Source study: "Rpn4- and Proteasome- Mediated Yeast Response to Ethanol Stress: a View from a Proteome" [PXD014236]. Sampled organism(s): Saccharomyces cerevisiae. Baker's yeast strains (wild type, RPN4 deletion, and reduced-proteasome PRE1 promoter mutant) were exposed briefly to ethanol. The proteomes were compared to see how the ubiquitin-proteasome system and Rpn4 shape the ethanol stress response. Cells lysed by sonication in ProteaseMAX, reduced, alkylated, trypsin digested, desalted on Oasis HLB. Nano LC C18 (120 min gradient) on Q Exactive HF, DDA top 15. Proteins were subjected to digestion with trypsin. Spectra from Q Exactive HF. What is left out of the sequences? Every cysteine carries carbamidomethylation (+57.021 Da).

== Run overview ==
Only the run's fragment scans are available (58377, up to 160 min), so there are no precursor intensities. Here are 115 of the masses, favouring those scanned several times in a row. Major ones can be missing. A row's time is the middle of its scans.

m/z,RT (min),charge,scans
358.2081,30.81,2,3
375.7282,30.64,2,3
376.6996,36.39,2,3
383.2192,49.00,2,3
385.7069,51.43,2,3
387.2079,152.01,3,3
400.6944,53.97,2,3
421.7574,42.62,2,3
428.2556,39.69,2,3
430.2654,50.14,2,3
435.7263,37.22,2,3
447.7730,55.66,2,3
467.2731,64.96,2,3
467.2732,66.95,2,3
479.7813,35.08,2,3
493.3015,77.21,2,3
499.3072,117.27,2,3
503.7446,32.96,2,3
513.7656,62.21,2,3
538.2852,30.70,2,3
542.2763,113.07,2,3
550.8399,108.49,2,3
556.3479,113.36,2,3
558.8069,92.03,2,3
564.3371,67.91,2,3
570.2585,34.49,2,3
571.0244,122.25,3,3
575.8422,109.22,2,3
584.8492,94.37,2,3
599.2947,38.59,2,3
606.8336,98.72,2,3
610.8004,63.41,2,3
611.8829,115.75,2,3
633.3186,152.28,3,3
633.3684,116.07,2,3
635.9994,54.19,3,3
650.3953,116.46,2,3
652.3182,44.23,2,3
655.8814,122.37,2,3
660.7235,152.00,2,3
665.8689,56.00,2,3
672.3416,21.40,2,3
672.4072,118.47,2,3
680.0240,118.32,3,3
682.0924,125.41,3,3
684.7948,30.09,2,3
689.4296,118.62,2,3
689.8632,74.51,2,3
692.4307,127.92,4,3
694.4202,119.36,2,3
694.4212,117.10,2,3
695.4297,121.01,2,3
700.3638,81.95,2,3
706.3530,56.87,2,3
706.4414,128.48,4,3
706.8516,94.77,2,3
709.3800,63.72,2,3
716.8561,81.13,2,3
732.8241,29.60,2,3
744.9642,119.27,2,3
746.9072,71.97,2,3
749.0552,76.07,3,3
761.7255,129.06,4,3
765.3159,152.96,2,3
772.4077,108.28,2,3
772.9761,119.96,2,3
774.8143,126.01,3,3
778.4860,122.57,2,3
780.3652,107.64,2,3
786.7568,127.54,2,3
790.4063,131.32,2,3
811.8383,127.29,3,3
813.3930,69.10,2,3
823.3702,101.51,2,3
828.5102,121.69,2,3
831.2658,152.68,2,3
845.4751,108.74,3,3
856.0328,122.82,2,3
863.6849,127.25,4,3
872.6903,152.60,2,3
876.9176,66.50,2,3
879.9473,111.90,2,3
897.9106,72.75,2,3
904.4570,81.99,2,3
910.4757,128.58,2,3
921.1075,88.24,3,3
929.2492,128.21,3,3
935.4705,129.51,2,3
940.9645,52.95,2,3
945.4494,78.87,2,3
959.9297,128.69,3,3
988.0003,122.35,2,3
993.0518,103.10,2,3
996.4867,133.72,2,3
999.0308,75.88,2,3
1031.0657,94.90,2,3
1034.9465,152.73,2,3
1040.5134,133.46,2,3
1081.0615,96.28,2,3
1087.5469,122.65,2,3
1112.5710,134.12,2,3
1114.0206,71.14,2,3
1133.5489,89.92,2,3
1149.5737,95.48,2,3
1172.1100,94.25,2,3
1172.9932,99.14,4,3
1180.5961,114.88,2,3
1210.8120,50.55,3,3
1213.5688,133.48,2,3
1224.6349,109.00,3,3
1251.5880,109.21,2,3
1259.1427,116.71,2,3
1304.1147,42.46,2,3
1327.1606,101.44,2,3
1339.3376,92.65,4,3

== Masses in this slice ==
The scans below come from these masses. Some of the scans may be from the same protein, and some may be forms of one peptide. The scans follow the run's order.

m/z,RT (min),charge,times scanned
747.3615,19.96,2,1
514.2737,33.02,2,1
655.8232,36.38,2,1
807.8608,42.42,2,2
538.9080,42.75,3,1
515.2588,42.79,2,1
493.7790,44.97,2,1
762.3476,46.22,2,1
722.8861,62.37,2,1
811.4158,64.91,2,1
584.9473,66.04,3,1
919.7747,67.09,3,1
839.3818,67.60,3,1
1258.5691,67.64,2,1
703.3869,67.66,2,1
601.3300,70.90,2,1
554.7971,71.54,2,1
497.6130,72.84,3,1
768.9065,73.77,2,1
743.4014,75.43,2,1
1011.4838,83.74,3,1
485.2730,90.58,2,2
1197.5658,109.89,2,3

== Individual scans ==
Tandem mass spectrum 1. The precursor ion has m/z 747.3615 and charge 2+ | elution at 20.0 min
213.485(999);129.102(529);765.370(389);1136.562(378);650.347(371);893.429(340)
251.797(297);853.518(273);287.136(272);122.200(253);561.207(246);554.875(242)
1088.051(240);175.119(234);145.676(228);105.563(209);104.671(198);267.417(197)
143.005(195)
Interpreted peaks: y1 +R 175.119 | y6 650.347 | y7 +D 765.370 | y8 +Q 893.429 | y10 +DK 1136.562 | b3 +SAQ 287.136
ID: SAQADKQDISSSTR
Certainty: fairly high
Also possible: none close

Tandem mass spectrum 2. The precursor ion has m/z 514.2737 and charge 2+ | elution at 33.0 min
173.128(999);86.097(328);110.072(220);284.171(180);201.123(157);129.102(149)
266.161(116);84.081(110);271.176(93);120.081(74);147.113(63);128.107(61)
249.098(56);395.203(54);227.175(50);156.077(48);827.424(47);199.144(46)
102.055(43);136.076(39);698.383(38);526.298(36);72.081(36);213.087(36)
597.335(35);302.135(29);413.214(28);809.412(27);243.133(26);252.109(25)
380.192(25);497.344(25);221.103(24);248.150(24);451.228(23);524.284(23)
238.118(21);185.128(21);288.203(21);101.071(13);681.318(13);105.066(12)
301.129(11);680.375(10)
Interpreted peaks: y1 +K 147.113 | y2 +H 284.171 | y3 +E 413.214 | y4 +L 526.298 | y5 +A 597.335 | y6 +T 698.383 | y7 +E 827.424 | b2 +SI 201.123 | y1-H2O 129.102 | y2-H2O 266.161 | y3-H2O 395.203 | y6-H2O 680.375 | y7-H2O 809.412 | a2 173.128 | int(AL) 185.128 | int(IE) 243.133 | int(ETA) 302.135 | int(LEH) 380.192 | int(ALEH) 451.228 | Imm-K-NH3 84.081 | Imm-L/I 86.097 | Imm-E 102.055 | Imm-H 110.072
ID: SIETALEHK
Certainty: high
Also possible: none close

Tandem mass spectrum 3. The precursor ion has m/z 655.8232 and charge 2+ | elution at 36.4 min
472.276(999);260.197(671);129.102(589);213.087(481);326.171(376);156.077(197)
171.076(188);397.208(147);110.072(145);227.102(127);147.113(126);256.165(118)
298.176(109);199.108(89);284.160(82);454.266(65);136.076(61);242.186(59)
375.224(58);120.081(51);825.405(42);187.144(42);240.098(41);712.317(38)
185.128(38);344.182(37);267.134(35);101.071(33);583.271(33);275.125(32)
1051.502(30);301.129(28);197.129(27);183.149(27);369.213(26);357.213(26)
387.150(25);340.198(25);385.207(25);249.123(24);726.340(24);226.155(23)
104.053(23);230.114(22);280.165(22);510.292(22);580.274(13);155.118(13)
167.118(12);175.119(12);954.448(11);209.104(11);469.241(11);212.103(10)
Interpreted peaks: y1 +H 156.077 | y3 +LA 340.198 | y4 +E 469.241 | y6 +EQ 726.340 | y7 +V 825.405 | y8 +E 954.448 | y9 +P 1051.502 | y2-H2O 209.104 | y5-NH3 580.274 | Imm-Q 101.071 | Imm-M 104.053 | Imm-H 110.072
ID: MKPEVEQELAH
Certainty: fairly high
Also possible: none close

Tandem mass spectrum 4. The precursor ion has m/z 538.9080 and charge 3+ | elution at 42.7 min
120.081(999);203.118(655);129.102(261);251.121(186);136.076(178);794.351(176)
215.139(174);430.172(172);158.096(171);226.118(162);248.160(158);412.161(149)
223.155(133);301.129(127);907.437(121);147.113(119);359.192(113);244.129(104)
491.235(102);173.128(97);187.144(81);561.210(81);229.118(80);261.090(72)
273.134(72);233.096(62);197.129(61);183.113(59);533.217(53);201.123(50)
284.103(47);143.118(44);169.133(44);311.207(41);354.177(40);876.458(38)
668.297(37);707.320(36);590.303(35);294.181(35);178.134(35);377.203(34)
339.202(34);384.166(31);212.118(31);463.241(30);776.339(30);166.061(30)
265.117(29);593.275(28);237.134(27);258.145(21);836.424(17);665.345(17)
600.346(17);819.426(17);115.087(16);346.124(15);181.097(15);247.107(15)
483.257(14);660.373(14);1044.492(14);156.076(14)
Interpreted peaks: y1 +K 147.113 | y2 +T 248.160 | y3 +E 377.203 | y5 +TD 593.275 | y6 +N 707.320 | y7 +S 794.351 | y8 +I 907.437 | y9 +H 1044.492 | y1-H2O 129.102 | y3-H2O 359.192 | y7-H2O 776.339 | a2 251.121 | int(TDE) 346.124 | int(EYH-H2O) 412.161 | int(EYH) 430.172 | int(MEYH) 561.210 | Imm-F 120.081 | Imm-Y 136.076
ID: FMEYHISNTDETK
Certainty: high
Also possible: none close

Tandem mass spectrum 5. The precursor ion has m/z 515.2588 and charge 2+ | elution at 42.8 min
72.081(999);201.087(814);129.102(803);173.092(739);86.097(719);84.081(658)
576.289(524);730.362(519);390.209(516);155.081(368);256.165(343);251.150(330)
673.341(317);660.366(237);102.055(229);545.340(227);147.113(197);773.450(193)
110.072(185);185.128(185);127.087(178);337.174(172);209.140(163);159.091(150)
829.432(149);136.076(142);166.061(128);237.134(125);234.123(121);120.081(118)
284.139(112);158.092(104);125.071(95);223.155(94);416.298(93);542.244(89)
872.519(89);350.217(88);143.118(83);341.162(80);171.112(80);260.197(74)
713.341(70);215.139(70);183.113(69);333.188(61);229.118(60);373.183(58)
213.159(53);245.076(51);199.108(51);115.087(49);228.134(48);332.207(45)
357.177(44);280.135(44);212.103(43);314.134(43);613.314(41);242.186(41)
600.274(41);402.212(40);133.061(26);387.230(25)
Interpreted peaks: y3 +SAR 333.188 | y4 +G 390.209 | y5 +W 576.289 | y6 +P 673.341 | y6++ 337.174 | y7 +G 730.362 | y8 +V 829.432 | b2 +AE 201.087 | b4 +VG 357.177 | y1-NH3 158.092 | y4-NH3 373.183 | y5-NH3++ 280.135 | y7-NH3 713.341 | a2 173.092 | int(GP-CO) 127.087 | int(GP) 155.081 | int(EV) 229.118 | int(PW) 284.139 | int(GPW) 341.162 | Imm-V 72.081 | Imm-E 102.055 | Imm-W 159.091
ID: AEVGPWGSAR
Certainty: high
Also possible: none close

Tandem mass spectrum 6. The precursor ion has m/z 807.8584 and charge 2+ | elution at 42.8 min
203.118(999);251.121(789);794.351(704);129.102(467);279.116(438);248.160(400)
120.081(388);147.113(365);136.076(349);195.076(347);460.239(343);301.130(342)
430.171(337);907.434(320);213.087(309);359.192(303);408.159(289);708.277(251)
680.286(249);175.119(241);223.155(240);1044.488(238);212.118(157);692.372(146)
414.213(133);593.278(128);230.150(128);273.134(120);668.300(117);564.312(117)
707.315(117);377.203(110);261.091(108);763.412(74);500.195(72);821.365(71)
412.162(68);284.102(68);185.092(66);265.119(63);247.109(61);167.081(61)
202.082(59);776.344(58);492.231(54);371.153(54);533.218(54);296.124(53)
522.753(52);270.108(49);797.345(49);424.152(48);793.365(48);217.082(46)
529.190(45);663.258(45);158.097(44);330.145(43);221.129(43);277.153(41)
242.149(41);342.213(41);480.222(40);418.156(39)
Same neutral mass as scan 4, at another charge and at about the same time. Recurring here: that scan's y1, y2, y3, y5, y6, y7, y8 and y9.
Interpreted peaks: y1 +K 147.113 | y2 +T 248.160 | y3 +E 377.203 | y4 +D 492.231 | y5 +T 593.278 | y6 +N 707.315 | y7 +S 794.351 | y8 +I 907.434 | y9 +H 1044.488 | y9++ 522.753 | b2 +FM 279.116 | b3 +E 408.159 | b5 +YH 708.277 | b6 +I 821.365 | y1-H2O 129.102 | y2-H2O 230.150 | y3-H2O 359.192 | y7-H2O 776.344 | a2 251.121 | a5 680.286 | a6 793.365 | int(SN) 202.082 | int(TD) 217.082 | int(ME) 261.091 | int(YH-CO) 273.134 | int(YH) 301.130 | int(EYH-H2O) 412.162 | int(YHI) 414.213 | int(SNTD) 418.156 | int(MEY) 424.152 | int(EYH) 430.171 | Imm-F 120.081 | Imm-Y 136.076
ID: FMEYHISNTDETK
Certainty: high
Also possible: none close

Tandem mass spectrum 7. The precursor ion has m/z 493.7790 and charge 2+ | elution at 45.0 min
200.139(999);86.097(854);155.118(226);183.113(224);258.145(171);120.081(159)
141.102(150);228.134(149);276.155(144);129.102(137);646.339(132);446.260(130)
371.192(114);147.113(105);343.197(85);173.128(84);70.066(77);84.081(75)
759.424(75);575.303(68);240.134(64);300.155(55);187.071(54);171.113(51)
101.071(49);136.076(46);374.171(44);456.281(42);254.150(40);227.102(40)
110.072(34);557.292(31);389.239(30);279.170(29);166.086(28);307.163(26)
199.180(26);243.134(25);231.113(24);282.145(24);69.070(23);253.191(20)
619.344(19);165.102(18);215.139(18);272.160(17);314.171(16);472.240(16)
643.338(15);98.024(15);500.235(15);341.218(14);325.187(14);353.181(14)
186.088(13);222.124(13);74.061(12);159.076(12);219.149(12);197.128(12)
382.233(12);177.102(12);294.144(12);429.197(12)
Interpreted peaks: y1 +K 147.113 | y2 +E 276.155 | y3 +I 389.239 | y4 +G 446.260 | y5 +E 575.303 | y6 +A 646.339 | y7 +I 759.424 | b2 +NI 228.134 | b3 +I 341.218 | y1-H2O 129.102 | y2-H2O 258.145 | y5-H2O 557.292 | a2 200.139 | int(EG-CO) 159.076 | int(GI) 171.113 | int(EG) 187.071 | int(IE-CO) 215.139 | int(IE) 243.134 | int(EGI-H2O) 282.145 | int(EGI) 300.155 | int(IAE) 314.171 | int(IAEG) 371.192 | int(EGIE) 429.197 | Imm-K-NH3 84.081 | Imm-L/I 86.097
ID: NIIAEGIEK
Certainty: high
Also possible: none close

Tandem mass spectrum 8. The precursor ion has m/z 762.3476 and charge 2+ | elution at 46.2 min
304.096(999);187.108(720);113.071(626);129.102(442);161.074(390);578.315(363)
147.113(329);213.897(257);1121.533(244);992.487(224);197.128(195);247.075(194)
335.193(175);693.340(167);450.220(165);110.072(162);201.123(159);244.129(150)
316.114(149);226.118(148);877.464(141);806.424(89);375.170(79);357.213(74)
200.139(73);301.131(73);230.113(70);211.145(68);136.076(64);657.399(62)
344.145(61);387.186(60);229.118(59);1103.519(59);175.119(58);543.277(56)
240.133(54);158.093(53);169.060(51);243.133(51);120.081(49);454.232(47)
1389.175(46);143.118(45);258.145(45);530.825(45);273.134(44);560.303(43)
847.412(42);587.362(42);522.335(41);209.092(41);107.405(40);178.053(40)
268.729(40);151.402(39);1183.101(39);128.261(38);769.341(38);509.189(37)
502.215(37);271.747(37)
Interpreted peaks: y1 +K 147.113 | y3 +ST 335.193 | y4 +D 450.220 | y5 +K 578.315 | y6 +D 693.340 | y7 +L 806.424 | y8 +A 877.464 | y9 +D 992.487 | y10 +E 1121.533 | b3 +GMD 304.096 | y1-H2O 129.102 | y5-H2O 560.303 | y10-H2O 1103.519 | a2 161.074 | int(EDA) 316.114 | int(DVE) 344.145 | int(LDK) 357.213
ID: GMDVEDALDKDSTK
Certainty: high
Also possible: none close

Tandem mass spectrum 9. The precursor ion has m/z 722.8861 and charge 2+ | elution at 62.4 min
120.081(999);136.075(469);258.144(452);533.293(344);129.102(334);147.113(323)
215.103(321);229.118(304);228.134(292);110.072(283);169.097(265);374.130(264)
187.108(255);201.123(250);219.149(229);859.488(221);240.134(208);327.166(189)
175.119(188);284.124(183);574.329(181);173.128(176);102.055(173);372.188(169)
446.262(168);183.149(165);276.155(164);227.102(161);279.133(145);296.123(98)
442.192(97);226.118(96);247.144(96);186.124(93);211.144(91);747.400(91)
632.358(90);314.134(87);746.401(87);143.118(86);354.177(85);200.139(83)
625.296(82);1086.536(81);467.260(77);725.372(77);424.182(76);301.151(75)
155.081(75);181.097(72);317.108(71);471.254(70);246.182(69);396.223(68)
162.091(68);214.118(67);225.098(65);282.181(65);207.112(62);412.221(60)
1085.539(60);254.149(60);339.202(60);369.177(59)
Interpreted peaks: y1 +K 147.113 | y2 +E 276.155 | y4 +AV 446.262 | y5 +S 533.293 | y6 +V 632.358 | y7 +N 746.401 | y8 +L 859.488 | b2 +VD 215.103 | y1-H2O 129.102 | y2-H2O 258.144 | b3-H2O 284.124 | a2 187.108 | int(NVS) 301.151 | int(DSN) 317.108 | int(SNGI) 372.188 | int(DSNG) 374.130 | Imm-E 102.055
ID: VDSNGILNVSAVEK
Certainty: high
Also possible: none close

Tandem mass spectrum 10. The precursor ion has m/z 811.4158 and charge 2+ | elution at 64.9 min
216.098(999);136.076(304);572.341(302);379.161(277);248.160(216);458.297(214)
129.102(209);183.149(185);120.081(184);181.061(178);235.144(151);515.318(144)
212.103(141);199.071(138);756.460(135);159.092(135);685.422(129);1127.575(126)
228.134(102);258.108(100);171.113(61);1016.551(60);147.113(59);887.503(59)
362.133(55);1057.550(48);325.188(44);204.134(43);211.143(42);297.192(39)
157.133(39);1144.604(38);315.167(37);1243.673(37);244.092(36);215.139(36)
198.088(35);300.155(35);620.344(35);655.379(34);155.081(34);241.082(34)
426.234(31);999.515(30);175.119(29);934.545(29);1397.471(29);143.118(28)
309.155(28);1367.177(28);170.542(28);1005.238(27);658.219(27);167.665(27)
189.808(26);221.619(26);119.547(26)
Interpreted peaks: y1 +K 147.113 | y2 +T 248.160 | y4 +PI 458.297 | y5 +G 515.318 | y6 +G 572.341 | y7 +L 685.422 | y8 +A 756.460 | y9 +M 887.503 | y10 +E 1016.551 | y11 +Q 1144.604 | y12 +V 1243.673 | b2 +SQ 216.098 | b3 +Y 379.161 | y1-H2O 129.102 | y10-NH3 999.515 | y11-NH3 1127.575 | b2-H2O 198.088 | b2-NH3 199.071 | b3-NH3 362.133 | int(LG-CO) 143.118 | int(GP) 155.081 | int(LG) 171.113 | int(PI-CO) 183.149 | int(PI) 211.143 | int(GGP) 212.103 | int(IT) 215.139 | int(VQ) 228.134 | int(QE) 258.108 | int(LGGP) 325.188 | Imm-Y 136.076
ID: SQYVQEMALGGPITK
Certainty: high
Also possible: none close

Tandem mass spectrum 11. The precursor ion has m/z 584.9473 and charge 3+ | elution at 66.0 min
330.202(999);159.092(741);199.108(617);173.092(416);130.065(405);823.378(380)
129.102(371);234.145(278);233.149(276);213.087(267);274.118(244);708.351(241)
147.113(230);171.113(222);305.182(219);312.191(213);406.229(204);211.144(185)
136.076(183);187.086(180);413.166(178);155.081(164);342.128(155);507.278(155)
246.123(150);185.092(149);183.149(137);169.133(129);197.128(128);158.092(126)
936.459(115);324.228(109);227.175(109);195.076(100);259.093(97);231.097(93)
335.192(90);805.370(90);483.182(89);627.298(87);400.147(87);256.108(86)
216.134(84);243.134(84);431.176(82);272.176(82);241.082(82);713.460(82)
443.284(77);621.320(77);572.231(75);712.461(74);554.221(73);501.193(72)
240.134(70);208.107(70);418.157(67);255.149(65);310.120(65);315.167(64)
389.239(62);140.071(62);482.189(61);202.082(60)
Interpreted peaks: y1 +K 147.113 | y2 +S 234.145 | y3 +A 305.182 | y4 +T 406.229 | y5 +T 507.278 | y6 +N 621.320 | y7 +S 708.351 | y8 +D 823.378 | y9 +L 936.459 | b4 431.176 | y1-H2O 129.102 | y2-H2O 216.134 | y8-H2O 805.370 | b4-H2O 413.166 | a2 173.092 | int(DSNT) 418.157 | Imm-W 159.092
ID: AEETISWLDSNTTASK
Certainty: high
Also possible: none close

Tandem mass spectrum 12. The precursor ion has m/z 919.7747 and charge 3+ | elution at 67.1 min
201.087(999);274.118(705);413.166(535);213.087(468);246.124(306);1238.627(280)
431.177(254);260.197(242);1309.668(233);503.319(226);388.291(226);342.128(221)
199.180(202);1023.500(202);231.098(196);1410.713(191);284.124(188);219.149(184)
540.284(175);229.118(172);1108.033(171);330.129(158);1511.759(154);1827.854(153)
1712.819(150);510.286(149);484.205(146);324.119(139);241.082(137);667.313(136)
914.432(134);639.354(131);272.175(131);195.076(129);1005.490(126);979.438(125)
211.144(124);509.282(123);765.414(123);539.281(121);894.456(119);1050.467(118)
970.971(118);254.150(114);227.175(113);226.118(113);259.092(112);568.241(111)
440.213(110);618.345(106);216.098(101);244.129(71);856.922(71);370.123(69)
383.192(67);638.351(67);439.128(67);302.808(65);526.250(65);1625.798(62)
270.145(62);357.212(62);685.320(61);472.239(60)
Against scan 11, the neutral mass is about 1004.48 Da heavier. Recurring here: scan 11's b4. Shifted by that mass: that scan's y2 to 1238.627 (y10 here), y3 to 1309.668 (y11 here), y4 to 1410.713 (y12 here), y5 to 1511.759 (y13 here), y6 to 1625.798 (y14 here).
Interpreted peaks: y2 +LK 260.197 | y3 +K 388.291 | y4 +D 503.319 | y5 +D 618.345 | y6 +F 765.414 | y7 +E 894.456 | y8 +E 1023.500 | y10 +SK 1238.627 | y11 +A 1309.668 | y12 +T 1410.713 | y13 +T 1511.759 | y14 +N 1625.798 | y15 +S 1712.819 | y15++ 856.922 | y16 +D 1827.854 | y16++ 914.432 | y17++ +L 970.971 | b2 +AE 201.087 | b3 +E 330.129 | b4 +T 431.177 | y8-H2O 1005.490 | b4-H2O 413.166 | b5-H2O 526.250 | int(ET-H2O) 213.087 | int(NT) 216.098 | int(LD) 229.118 | int(ET) 231.098 | int(EE-H2O) 241.082 | int(DK) 244.129 | int(SW-CO) 246.124 | int(EE) 259.092 | int(SW) 274.118 | int(DKL) 357.212 | int(DDKL) 472.239
ID: AEETISWLDSNTTASKEEFDDKLK
Certainty: high
Also possible: none close

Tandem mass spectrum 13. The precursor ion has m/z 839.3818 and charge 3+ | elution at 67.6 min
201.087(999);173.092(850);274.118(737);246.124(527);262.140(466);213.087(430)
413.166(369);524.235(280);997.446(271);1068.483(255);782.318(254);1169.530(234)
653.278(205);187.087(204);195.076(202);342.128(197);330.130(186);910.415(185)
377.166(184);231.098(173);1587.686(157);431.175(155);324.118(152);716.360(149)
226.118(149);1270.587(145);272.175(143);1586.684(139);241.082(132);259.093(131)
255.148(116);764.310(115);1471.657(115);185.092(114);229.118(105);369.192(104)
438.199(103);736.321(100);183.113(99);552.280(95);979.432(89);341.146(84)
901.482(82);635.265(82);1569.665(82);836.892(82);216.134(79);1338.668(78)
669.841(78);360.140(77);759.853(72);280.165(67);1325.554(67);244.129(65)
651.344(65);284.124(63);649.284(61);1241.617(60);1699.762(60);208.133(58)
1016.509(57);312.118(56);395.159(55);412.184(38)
Against scan 12, this peptide measures about 241.18 Da lighter. The peaks in common include that scan's b2, b3 and b4. Shifted by that mass: scan 12's y4 to 262.140 (y2 here), y5 to 377.166 (y3 here), y6 to 524.235 (y4 here), y7 to 653.278 (y5 here), y8 to 782.318 (y6 here).
Interpreted peaks: y2 +DK 262.140 | y3 +D 377.166 | y4 +F 524.235 | y5 +E 653.278 | y6 +E 782.318 | y7 +K 910.415 | y8 +S 997.446 | y9 +A 1068.483 | y10 +T 1169.530 | y11 +T 1270.587 | y13 +SN 1471.657 | y14 +D 1586.684 | y15 +L 1699.762 | b2 +AE 201.087 | b3 +E 330.130 | b4 +T 431.175 | y2-H2O 244.129 | y3-NH3 360.140 | y5-H2O 635.265 | y6-H2O 764.310 | y8-H2O 979.432 | y14-NH3 1569.665 | b3-H2O 312.118 | b4-H2O 413.166 | a2 173.092 | int(ET-H2O) 213.087 | int(SK) 216.134 | int(LD) 229.118 | int(ET) 231.098 | int(EE-H2O) 241.082 | int(SW-CO) 246.124 | int(EE) 259.093 | int(SW) 274.118 | y14 iso1 1587.686
ID: AEETISWLDSNTTASKEEFDDK
Certainty: high
Also possible: none close

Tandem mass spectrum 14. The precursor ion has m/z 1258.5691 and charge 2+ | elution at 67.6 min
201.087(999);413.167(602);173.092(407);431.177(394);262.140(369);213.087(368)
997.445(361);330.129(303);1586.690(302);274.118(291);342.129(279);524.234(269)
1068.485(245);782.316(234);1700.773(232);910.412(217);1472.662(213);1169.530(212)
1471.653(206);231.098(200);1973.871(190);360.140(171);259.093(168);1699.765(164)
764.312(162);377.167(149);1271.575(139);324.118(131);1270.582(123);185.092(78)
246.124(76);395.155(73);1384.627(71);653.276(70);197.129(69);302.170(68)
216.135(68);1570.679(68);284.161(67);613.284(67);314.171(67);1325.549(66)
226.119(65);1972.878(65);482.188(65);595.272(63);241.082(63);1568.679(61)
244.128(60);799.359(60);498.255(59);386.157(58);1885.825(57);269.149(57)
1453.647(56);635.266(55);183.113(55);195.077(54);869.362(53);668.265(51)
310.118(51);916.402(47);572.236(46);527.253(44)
The same neutral mass as scan 13, in a different charge state and at about the same time. Shared peaks include that scan's y7, y8, y9, y10, y11, y13, y14 and y15.
Interpreted peaks: y2 +DK 262.140 | y3 +D 377.167 | y4 +F 524.234 | y5 +E 653.276 | y6 +E 782.316 | y7 +K 910.412 | y8 +S 997.445 | y9 +A 1068.485 | y10 +T 1169.530 | y11 +T 1270.582 | y12 +N 1384.627 | y13 +S 1471.653 | y14 +D 1586.690 | y15 +L 1699.765 | y17 +SW 1972.878 | b2 +AE 201.087 | b3 +E 330.129 | b4 +T 431.177 | y2-H2O 244.128 | y3-NH3 360.140 | y5-H2O 635.266 | y6-H2O 764.312 | y13-H2O 1453.647 | y14-H2O 1568.679 | b4-H2O 413.167 | b6-H2O 613.284 | b7-H2O 799.359 | a2 173.092 | int(ET-H2O) 213.087 | int(SK) 216.135 | int(ET) 231.098 | int(EE-H2O) 241.082 | int(SW-CO) 246.124 | int(EE) 259.093 | int(SW) 274.118 | int(TIS-H2O) 284.161 | int(TIS) 302.170 | y11 iso1 1271.575 | y13 iso1 1472.662 | y15 iso1 1700.773
ID: AEETISWLDSNTTASKEEFDDK
Certainty: high
Also possible: none close

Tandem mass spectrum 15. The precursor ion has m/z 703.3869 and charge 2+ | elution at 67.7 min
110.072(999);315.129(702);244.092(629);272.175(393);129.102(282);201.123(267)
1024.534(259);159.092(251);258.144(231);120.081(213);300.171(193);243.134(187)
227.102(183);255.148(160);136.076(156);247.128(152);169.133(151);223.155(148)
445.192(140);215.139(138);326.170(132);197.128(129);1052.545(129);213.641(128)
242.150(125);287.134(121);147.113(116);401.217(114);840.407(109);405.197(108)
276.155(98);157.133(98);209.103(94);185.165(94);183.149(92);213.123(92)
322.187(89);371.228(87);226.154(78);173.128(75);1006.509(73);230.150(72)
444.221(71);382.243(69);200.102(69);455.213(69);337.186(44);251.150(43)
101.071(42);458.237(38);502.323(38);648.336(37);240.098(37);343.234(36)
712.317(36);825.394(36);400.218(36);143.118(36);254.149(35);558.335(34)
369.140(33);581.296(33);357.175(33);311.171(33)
Interpreted peaks: y3 +HIL 382.243 | b2 +KP 226.154 | b7 840.407 | b9 +LA 1024.534 | b10++ +H 581.296 | b3-H2O 337.186 | b9-H2O 1006.509 | Imm-Q 101.071 | Imm-H 110.072
ID: KPEVEQELAHIL
Certainty: low
Also possible: none close

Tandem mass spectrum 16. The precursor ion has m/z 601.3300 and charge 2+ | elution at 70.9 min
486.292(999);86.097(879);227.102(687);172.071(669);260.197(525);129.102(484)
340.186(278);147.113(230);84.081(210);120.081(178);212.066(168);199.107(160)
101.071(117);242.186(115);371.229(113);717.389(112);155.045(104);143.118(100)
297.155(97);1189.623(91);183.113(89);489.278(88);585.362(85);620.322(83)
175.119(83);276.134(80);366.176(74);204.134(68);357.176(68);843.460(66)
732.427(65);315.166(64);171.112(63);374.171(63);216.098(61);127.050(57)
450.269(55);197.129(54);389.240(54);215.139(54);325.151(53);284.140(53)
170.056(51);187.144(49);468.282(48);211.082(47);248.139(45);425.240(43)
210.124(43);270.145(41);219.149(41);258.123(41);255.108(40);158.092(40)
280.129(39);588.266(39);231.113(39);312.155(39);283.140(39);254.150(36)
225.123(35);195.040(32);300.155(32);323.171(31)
Interpreted peaks: y1 +K 147.113 | y2 +L 260.197 | y3 +E 389.240 | y4 +P 486.292 | y5 +V 585.362 | y6 +F 732.427 | b2 +NG 172.071 | y1-H2O 129.102 | y2-H2O 242.186 | y3-H2O 371.229 | y4-H2O 468.282 | y7-NH3 843.460 | b2-NH3 155.045 | b3-H2O 211.082 | b3-NH3 212.066 | b4-NH3 325.151 | int(GL-CO) 143.118 | int(GL) 171.112 | int(VP) 197.129 | int(PE-CO) 199.107 | int(PE) 227.102 | int(QF-CO) 248.139 | int(QF) 276.134 | int(PEL) 340.186 | Imm-K-NH3 84.081 | Imm-L/I 86.097 | Imm-Q 101.071 | Imm-F 120.081
ID: NGGLQFVPELK
Certainty: high
Also possible: none close

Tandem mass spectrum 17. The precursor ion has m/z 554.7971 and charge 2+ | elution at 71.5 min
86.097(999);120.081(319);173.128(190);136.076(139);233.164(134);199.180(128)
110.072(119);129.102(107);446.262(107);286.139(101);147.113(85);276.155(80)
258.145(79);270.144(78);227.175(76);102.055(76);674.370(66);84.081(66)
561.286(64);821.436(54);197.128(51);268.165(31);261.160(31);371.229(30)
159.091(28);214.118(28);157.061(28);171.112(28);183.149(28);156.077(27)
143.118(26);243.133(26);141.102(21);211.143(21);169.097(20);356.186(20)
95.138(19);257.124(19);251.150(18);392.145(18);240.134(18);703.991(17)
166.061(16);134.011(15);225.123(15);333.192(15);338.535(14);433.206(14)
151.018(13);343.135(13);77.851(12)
Interpreted peaks: y1 +K 147.113 | y2 +E 276.155 | y4 +GL 446.262 | y5 +D 561.286 | y6 +L 674.370 | y7 +F 821.436 | y1-H2O 129.102 | y2-H2O 258.145 | y3-H2O 371.229 | b2-H2O 157.061 | b3-H2O 270.144 | int(GL-CO) 143.118 | int(GL) 171.112 | int(LE-H2O) 225.123 | int(LF-CO) 233.164 | int(LE) 243.133 | int(LF) 261.160 | int(LDG) 286.139 | int(FLDG) 433.206 | Imm-K-NH3 84.081 | Imm-L/I 86.097 | Imm-E 102.055 | Imm-F 120.081
ID: SSLFLDGLEK
Certainty: high
Also possible: none close

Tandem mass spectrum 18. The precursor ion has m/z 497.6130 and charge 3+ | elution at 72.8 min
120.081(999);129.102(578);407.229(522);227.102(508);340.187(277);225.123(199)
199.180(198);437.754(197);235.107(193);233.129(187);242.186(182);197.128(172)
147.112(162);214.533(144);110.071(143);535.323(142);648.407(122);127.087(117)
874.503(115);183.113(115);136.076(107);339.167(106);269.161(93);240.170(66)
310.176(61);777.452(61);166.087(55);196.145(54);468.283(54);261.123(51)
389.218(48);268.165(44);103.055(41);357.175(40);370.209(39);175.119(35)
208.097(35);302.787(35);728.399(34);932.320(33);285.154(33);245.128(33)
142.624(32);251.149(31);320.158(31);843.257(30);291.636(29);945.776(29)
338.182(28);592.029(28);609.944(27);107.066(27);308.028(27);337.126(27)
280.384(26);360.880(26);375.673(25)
Interpreted peaks: y1 +K 147.112 | y2 +Y 310.176 | y3 +P 407.229 | y4 +K 535.323 | y4++ 268.165 | y5 +L 648.407 | y6 +E 777.452 | y7 +P 874.503 | y7++ 437.754 | y1-H2O 129.102 | y3-H2O 389.218 | b2-NH3 225.123 | int(PEL) 340.187 | int(QLD) 357.175 | int(PELK) 468.283 | int(PELKPY) 728.399 | Imm-F 120.081 | Imm-Y 136.076
ID: IQLDFPELKPYK
Certainty: high
Also possible: none close

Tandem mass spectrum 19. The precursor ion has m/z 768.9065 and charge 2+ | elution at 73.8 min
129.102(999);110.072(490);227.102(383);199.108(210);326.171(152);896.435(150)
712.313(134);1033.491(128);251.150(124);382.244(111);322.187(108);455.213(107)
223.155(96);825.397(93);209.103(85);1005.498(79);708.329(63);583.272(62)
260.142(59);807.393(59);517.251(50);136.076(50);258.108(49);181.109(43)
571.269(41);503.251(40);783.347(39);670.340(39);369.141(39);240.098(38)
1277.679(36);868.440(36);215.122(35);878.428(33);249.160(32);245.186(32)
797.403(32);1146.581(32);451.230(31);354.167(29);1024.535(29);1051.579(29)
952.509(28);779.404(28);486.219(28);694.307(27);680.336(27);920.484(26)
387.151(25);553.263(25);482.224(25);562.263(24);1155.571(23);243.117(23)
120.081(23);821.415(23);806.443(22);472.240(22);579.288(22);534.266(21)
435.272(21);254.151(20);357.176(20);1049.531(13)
Against scan 3, this peptide measures about 226.17 Da heavier. Shifted by that mass: scan 3's y1 to 382.244 (y3 here), y6 to 952.509 (y8 here), y7 to 1051.579 (y9 here), y9 to 1277.679 (y11 here).
Interpreted peaks: y2 +IL 245.186 | y3 +H 382.244 | y8 952.509 | y9 +V 1051.579 | y11 +PE 1277.679 | b2 +MK 260.142 | b10 1155.571 | y4-H2O 435.272 | y7-NH3 806.443 | b2-NH3 243.117 | Imm-H 110.072
ID: MKPEVEQELAHIL
Certainty: low
Also possible: none close

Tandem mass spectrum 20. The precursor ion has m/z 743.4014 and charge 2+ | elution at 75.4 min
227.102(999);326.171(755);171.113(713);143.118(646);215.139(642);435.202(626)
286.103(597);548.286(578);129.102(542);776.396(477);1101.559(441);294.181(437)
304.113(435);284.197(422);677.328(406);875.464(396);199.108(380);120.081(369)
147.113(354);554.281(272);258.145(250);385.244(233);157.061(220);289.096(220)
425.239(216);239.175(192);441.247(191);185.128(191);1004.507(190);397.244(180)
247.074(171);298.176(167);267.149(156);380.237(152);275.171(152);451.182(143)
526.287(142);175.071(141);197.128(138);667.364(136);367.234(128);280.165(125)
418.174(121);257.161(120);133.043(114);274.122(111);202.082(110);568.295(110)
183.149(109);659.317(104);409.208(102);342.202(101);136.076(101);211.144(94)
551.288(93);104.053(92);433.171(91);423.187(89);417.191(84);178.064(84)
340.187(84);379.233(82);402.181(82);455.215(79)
Interpreted peaks: y1 +K 147.113 | y2 +Q 275.171 | y3 +C 435.202 | y4 +L 548.286 | y5 +E 677.328 | y6 +V 776.396 | y7 +V 875.464 | y8 +E 1004.507 | y9 +P 1101.559 | y9++ 551.288 | b2 +GL 171.113 | b3 +L 284.197 | b4 +T 385.244 | y1-H2O 129.102 | y2-H2O 257.161 | y2-NH3 258.145 | y3-H2O 417.191 | y3-NH3 418.174 | y5-H2O 659.317 | b4-H2O 367.234 | a2 143.118 | int(PEV) 326.171 | int(VEL) 342.202 | int(LCQ) 402.181 | int(PEVV) 425.239 | int(PEVVE) 554.281 | int(PEVVEL) 667.364 | Imm-C(cam) 133.043
ID: GLLTPEVVELCQK
Certainty: high
Also possible: none close

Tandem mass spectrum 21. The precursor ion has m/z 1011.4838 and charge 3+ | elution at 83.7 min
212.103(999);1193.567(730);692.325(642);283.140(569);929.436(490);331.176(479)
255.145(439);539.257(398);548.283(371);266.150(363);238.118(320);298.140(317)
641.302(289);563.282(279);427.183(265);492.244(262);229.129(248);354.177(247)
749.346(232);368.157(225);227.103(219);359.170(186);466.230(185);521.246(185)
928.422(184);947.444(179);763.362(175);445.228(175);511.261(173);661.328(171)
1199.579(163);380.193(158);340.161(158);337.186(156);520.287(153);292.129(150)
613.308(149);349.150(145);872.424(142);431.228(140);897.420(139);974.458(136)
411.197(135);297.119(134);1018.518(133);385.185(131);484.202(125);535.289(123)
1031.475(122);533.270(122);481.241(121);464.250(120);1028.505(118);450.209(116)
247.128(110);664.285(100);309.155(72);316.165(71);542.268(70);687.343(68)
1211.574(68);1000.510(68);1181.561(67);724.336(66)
Interpreted peaks: y2 +VE 247.128 | y4 +PT 445.228 | y9 928.422 | y12 +PPA 1193.567 | b5 533.270 | b7 +GA 661.328 | b10 +PGG 872.424 | b15 1199.579 | b15-H2O 1181.561
ID: LYQAGGAPGGAAGGAPGGFPGGAPPAPEAEGPTVE
Certainty: low
Also possible: none close

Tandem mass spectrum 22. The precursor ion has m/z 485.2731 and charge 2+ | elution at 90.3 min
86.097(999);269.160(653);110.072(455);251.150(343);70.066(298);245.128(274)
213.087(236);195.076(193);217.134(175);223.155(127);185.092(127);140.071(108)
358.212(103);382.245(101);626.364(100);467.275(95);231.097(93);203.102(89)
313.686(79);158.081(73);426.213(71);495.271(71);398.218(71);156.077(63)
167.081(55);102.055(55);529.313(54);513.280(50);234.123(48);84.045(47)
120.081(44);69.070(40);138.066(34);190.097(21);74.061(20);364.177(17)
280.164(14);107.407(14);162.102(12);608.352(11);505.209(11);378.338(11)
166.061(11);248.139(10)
Interpreted peaks: y2 +HL 269.160 | y3 +L 382.245 | y4 +F 529.313 | y5 +P 626.364 | y5++ 313.686 | b2 +ET 231.097 | y2-H2O 251.150 | b2-H2O 213.087 | a1 102.055 | a2 203.102 | int(PF-CO) 217.134 | int(PF) 245.128 | int(IPF) 358.212 | int(FLH) 398.218 | int(PFLH) 495.271 | Imm-P 70.066 | Imm-T 74.061 | Imm-E-H2O 84.045 | Imm-L/I 86.097 | Imm-H 110.072 | Imm-F 120.081
ID: ETIPFLHL
Certainty: high
Also possible: none close

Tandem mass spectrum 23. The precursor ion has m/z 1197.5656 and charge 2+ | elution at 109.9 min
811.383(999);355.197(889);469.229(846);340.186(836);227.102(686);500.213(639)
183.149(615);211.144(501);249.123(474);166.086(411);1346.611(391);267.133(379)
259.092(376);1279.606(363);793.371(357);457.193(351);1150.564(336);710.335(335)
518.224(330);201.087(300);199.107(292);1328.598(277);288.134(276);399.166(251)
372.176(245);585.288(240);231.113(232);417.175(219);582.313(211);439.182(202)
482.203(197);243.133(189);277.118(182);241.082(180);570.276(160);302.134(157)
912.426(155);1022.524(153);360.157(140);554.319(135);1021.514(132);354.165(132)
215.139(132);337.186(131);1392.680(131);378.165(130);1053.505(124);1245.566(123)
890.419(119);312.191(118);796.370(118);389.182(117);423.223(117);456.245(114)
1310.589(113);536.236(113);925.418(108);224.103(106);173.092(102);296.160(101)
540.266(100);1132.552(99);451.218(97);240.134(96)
Interpreted peaks: y1 +F 166.086 | y2 +T 267.133 | b2 +EF 277.118 | b5 +GTT 536.236 | b8 +PEK 890.419 | b11 +PEE 1245.566 | b12 +T 1346.611 | y3-H2O 378.165 | b4-H2O 417.175 | b5-H2O 518.224 | b12-H2O 1328.598 | a2 249.123
ID: EFGTTPEKPEETPLEELAETF
Certainty: fairly high
Also possible: none close

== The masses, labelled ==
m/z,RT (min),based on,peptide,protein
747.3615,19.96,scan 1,SAQADKQDISSSTR,FAS2
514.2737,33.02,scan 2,SIETALEHK,FAS2
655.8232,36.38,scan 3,MKPEVEQELAH,FAS2
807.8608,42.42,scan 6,FMEYHISNTDETK,FAS2
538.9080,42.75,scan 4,FMEYHISNTDETK,FAS2
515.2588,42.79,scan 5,AEVGPWGSAR,FAS2
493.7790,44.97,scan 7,NIIAEGIEK,FAS2
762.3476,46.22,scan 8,GMDVEDALDKDSTK,FAS2
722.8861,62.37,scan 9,VDSNGILNVSAVEK,SSA1 (or a close relative)
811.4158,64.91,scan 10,SQYVQEMALGGPITK,FAS2
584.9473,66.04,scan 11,AEETISWLDSNTTASK,SSA1
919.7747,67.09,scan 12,AEETISWLDSNTTASKEEFDDKLK,SSA1
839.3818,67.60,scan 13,AEETISWLDSNTTASKEEFDDK,SSA1
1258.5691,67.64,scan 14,AEETISWLDSNTTASKEEFDDK,SSA1
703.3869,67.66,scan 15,KPEVEQELAHIL (only a guess),"FAS2, if the peptide is right"
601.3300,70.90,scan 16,NGGLQFVPELK,FAS2
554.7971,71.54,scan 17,SSLFLDGLEK,FAS2
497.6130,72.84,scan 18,IQLDFPELKPYK,FAS2
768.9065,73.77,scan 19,MKPEVEQELAHIL (uncertain),"FAS2, if the peptide is right"
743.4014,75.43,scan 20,GLLTPEVVELCQK,FAS2
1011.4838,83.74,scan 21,LYQAGGAPGGAAGGAPGGFPGGAPPAPEAEGPTVE (uncertain),"SSA1, if the peptide is right"
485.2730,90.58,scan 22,ETIPFLHL,FAS2
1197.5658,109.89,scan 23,EFGTTPEKPEETPLEELAETF,FAS2

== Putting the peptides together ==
- Scans 1, 2, 3, 4, 5, 6, 7, 8, 10, 16, 17, 18, 20, 22 and 23: 14 peptides of Fatty acid synthase subunit alpha (FAS2, P19097). These scans cover residues 1-11, 193-213, 450-462, 523-537, 555-568, 598-611, 633-640, 656-665, 882-890, 907-919, 927-937, 958-966, 988-999 and 1025-1034 of its 1887 residues. Scans 15 and 19 may belong here too.
- Scans 9, 11, 12, 13 and 14: 4 peptides of Heat shock protein SSA1 (SSA1, P10591). These scans cover residues 477-490 and 569-592 of its 642 residues. 1 of the peptides could also come from a close relative. Scan 21 may belong here too.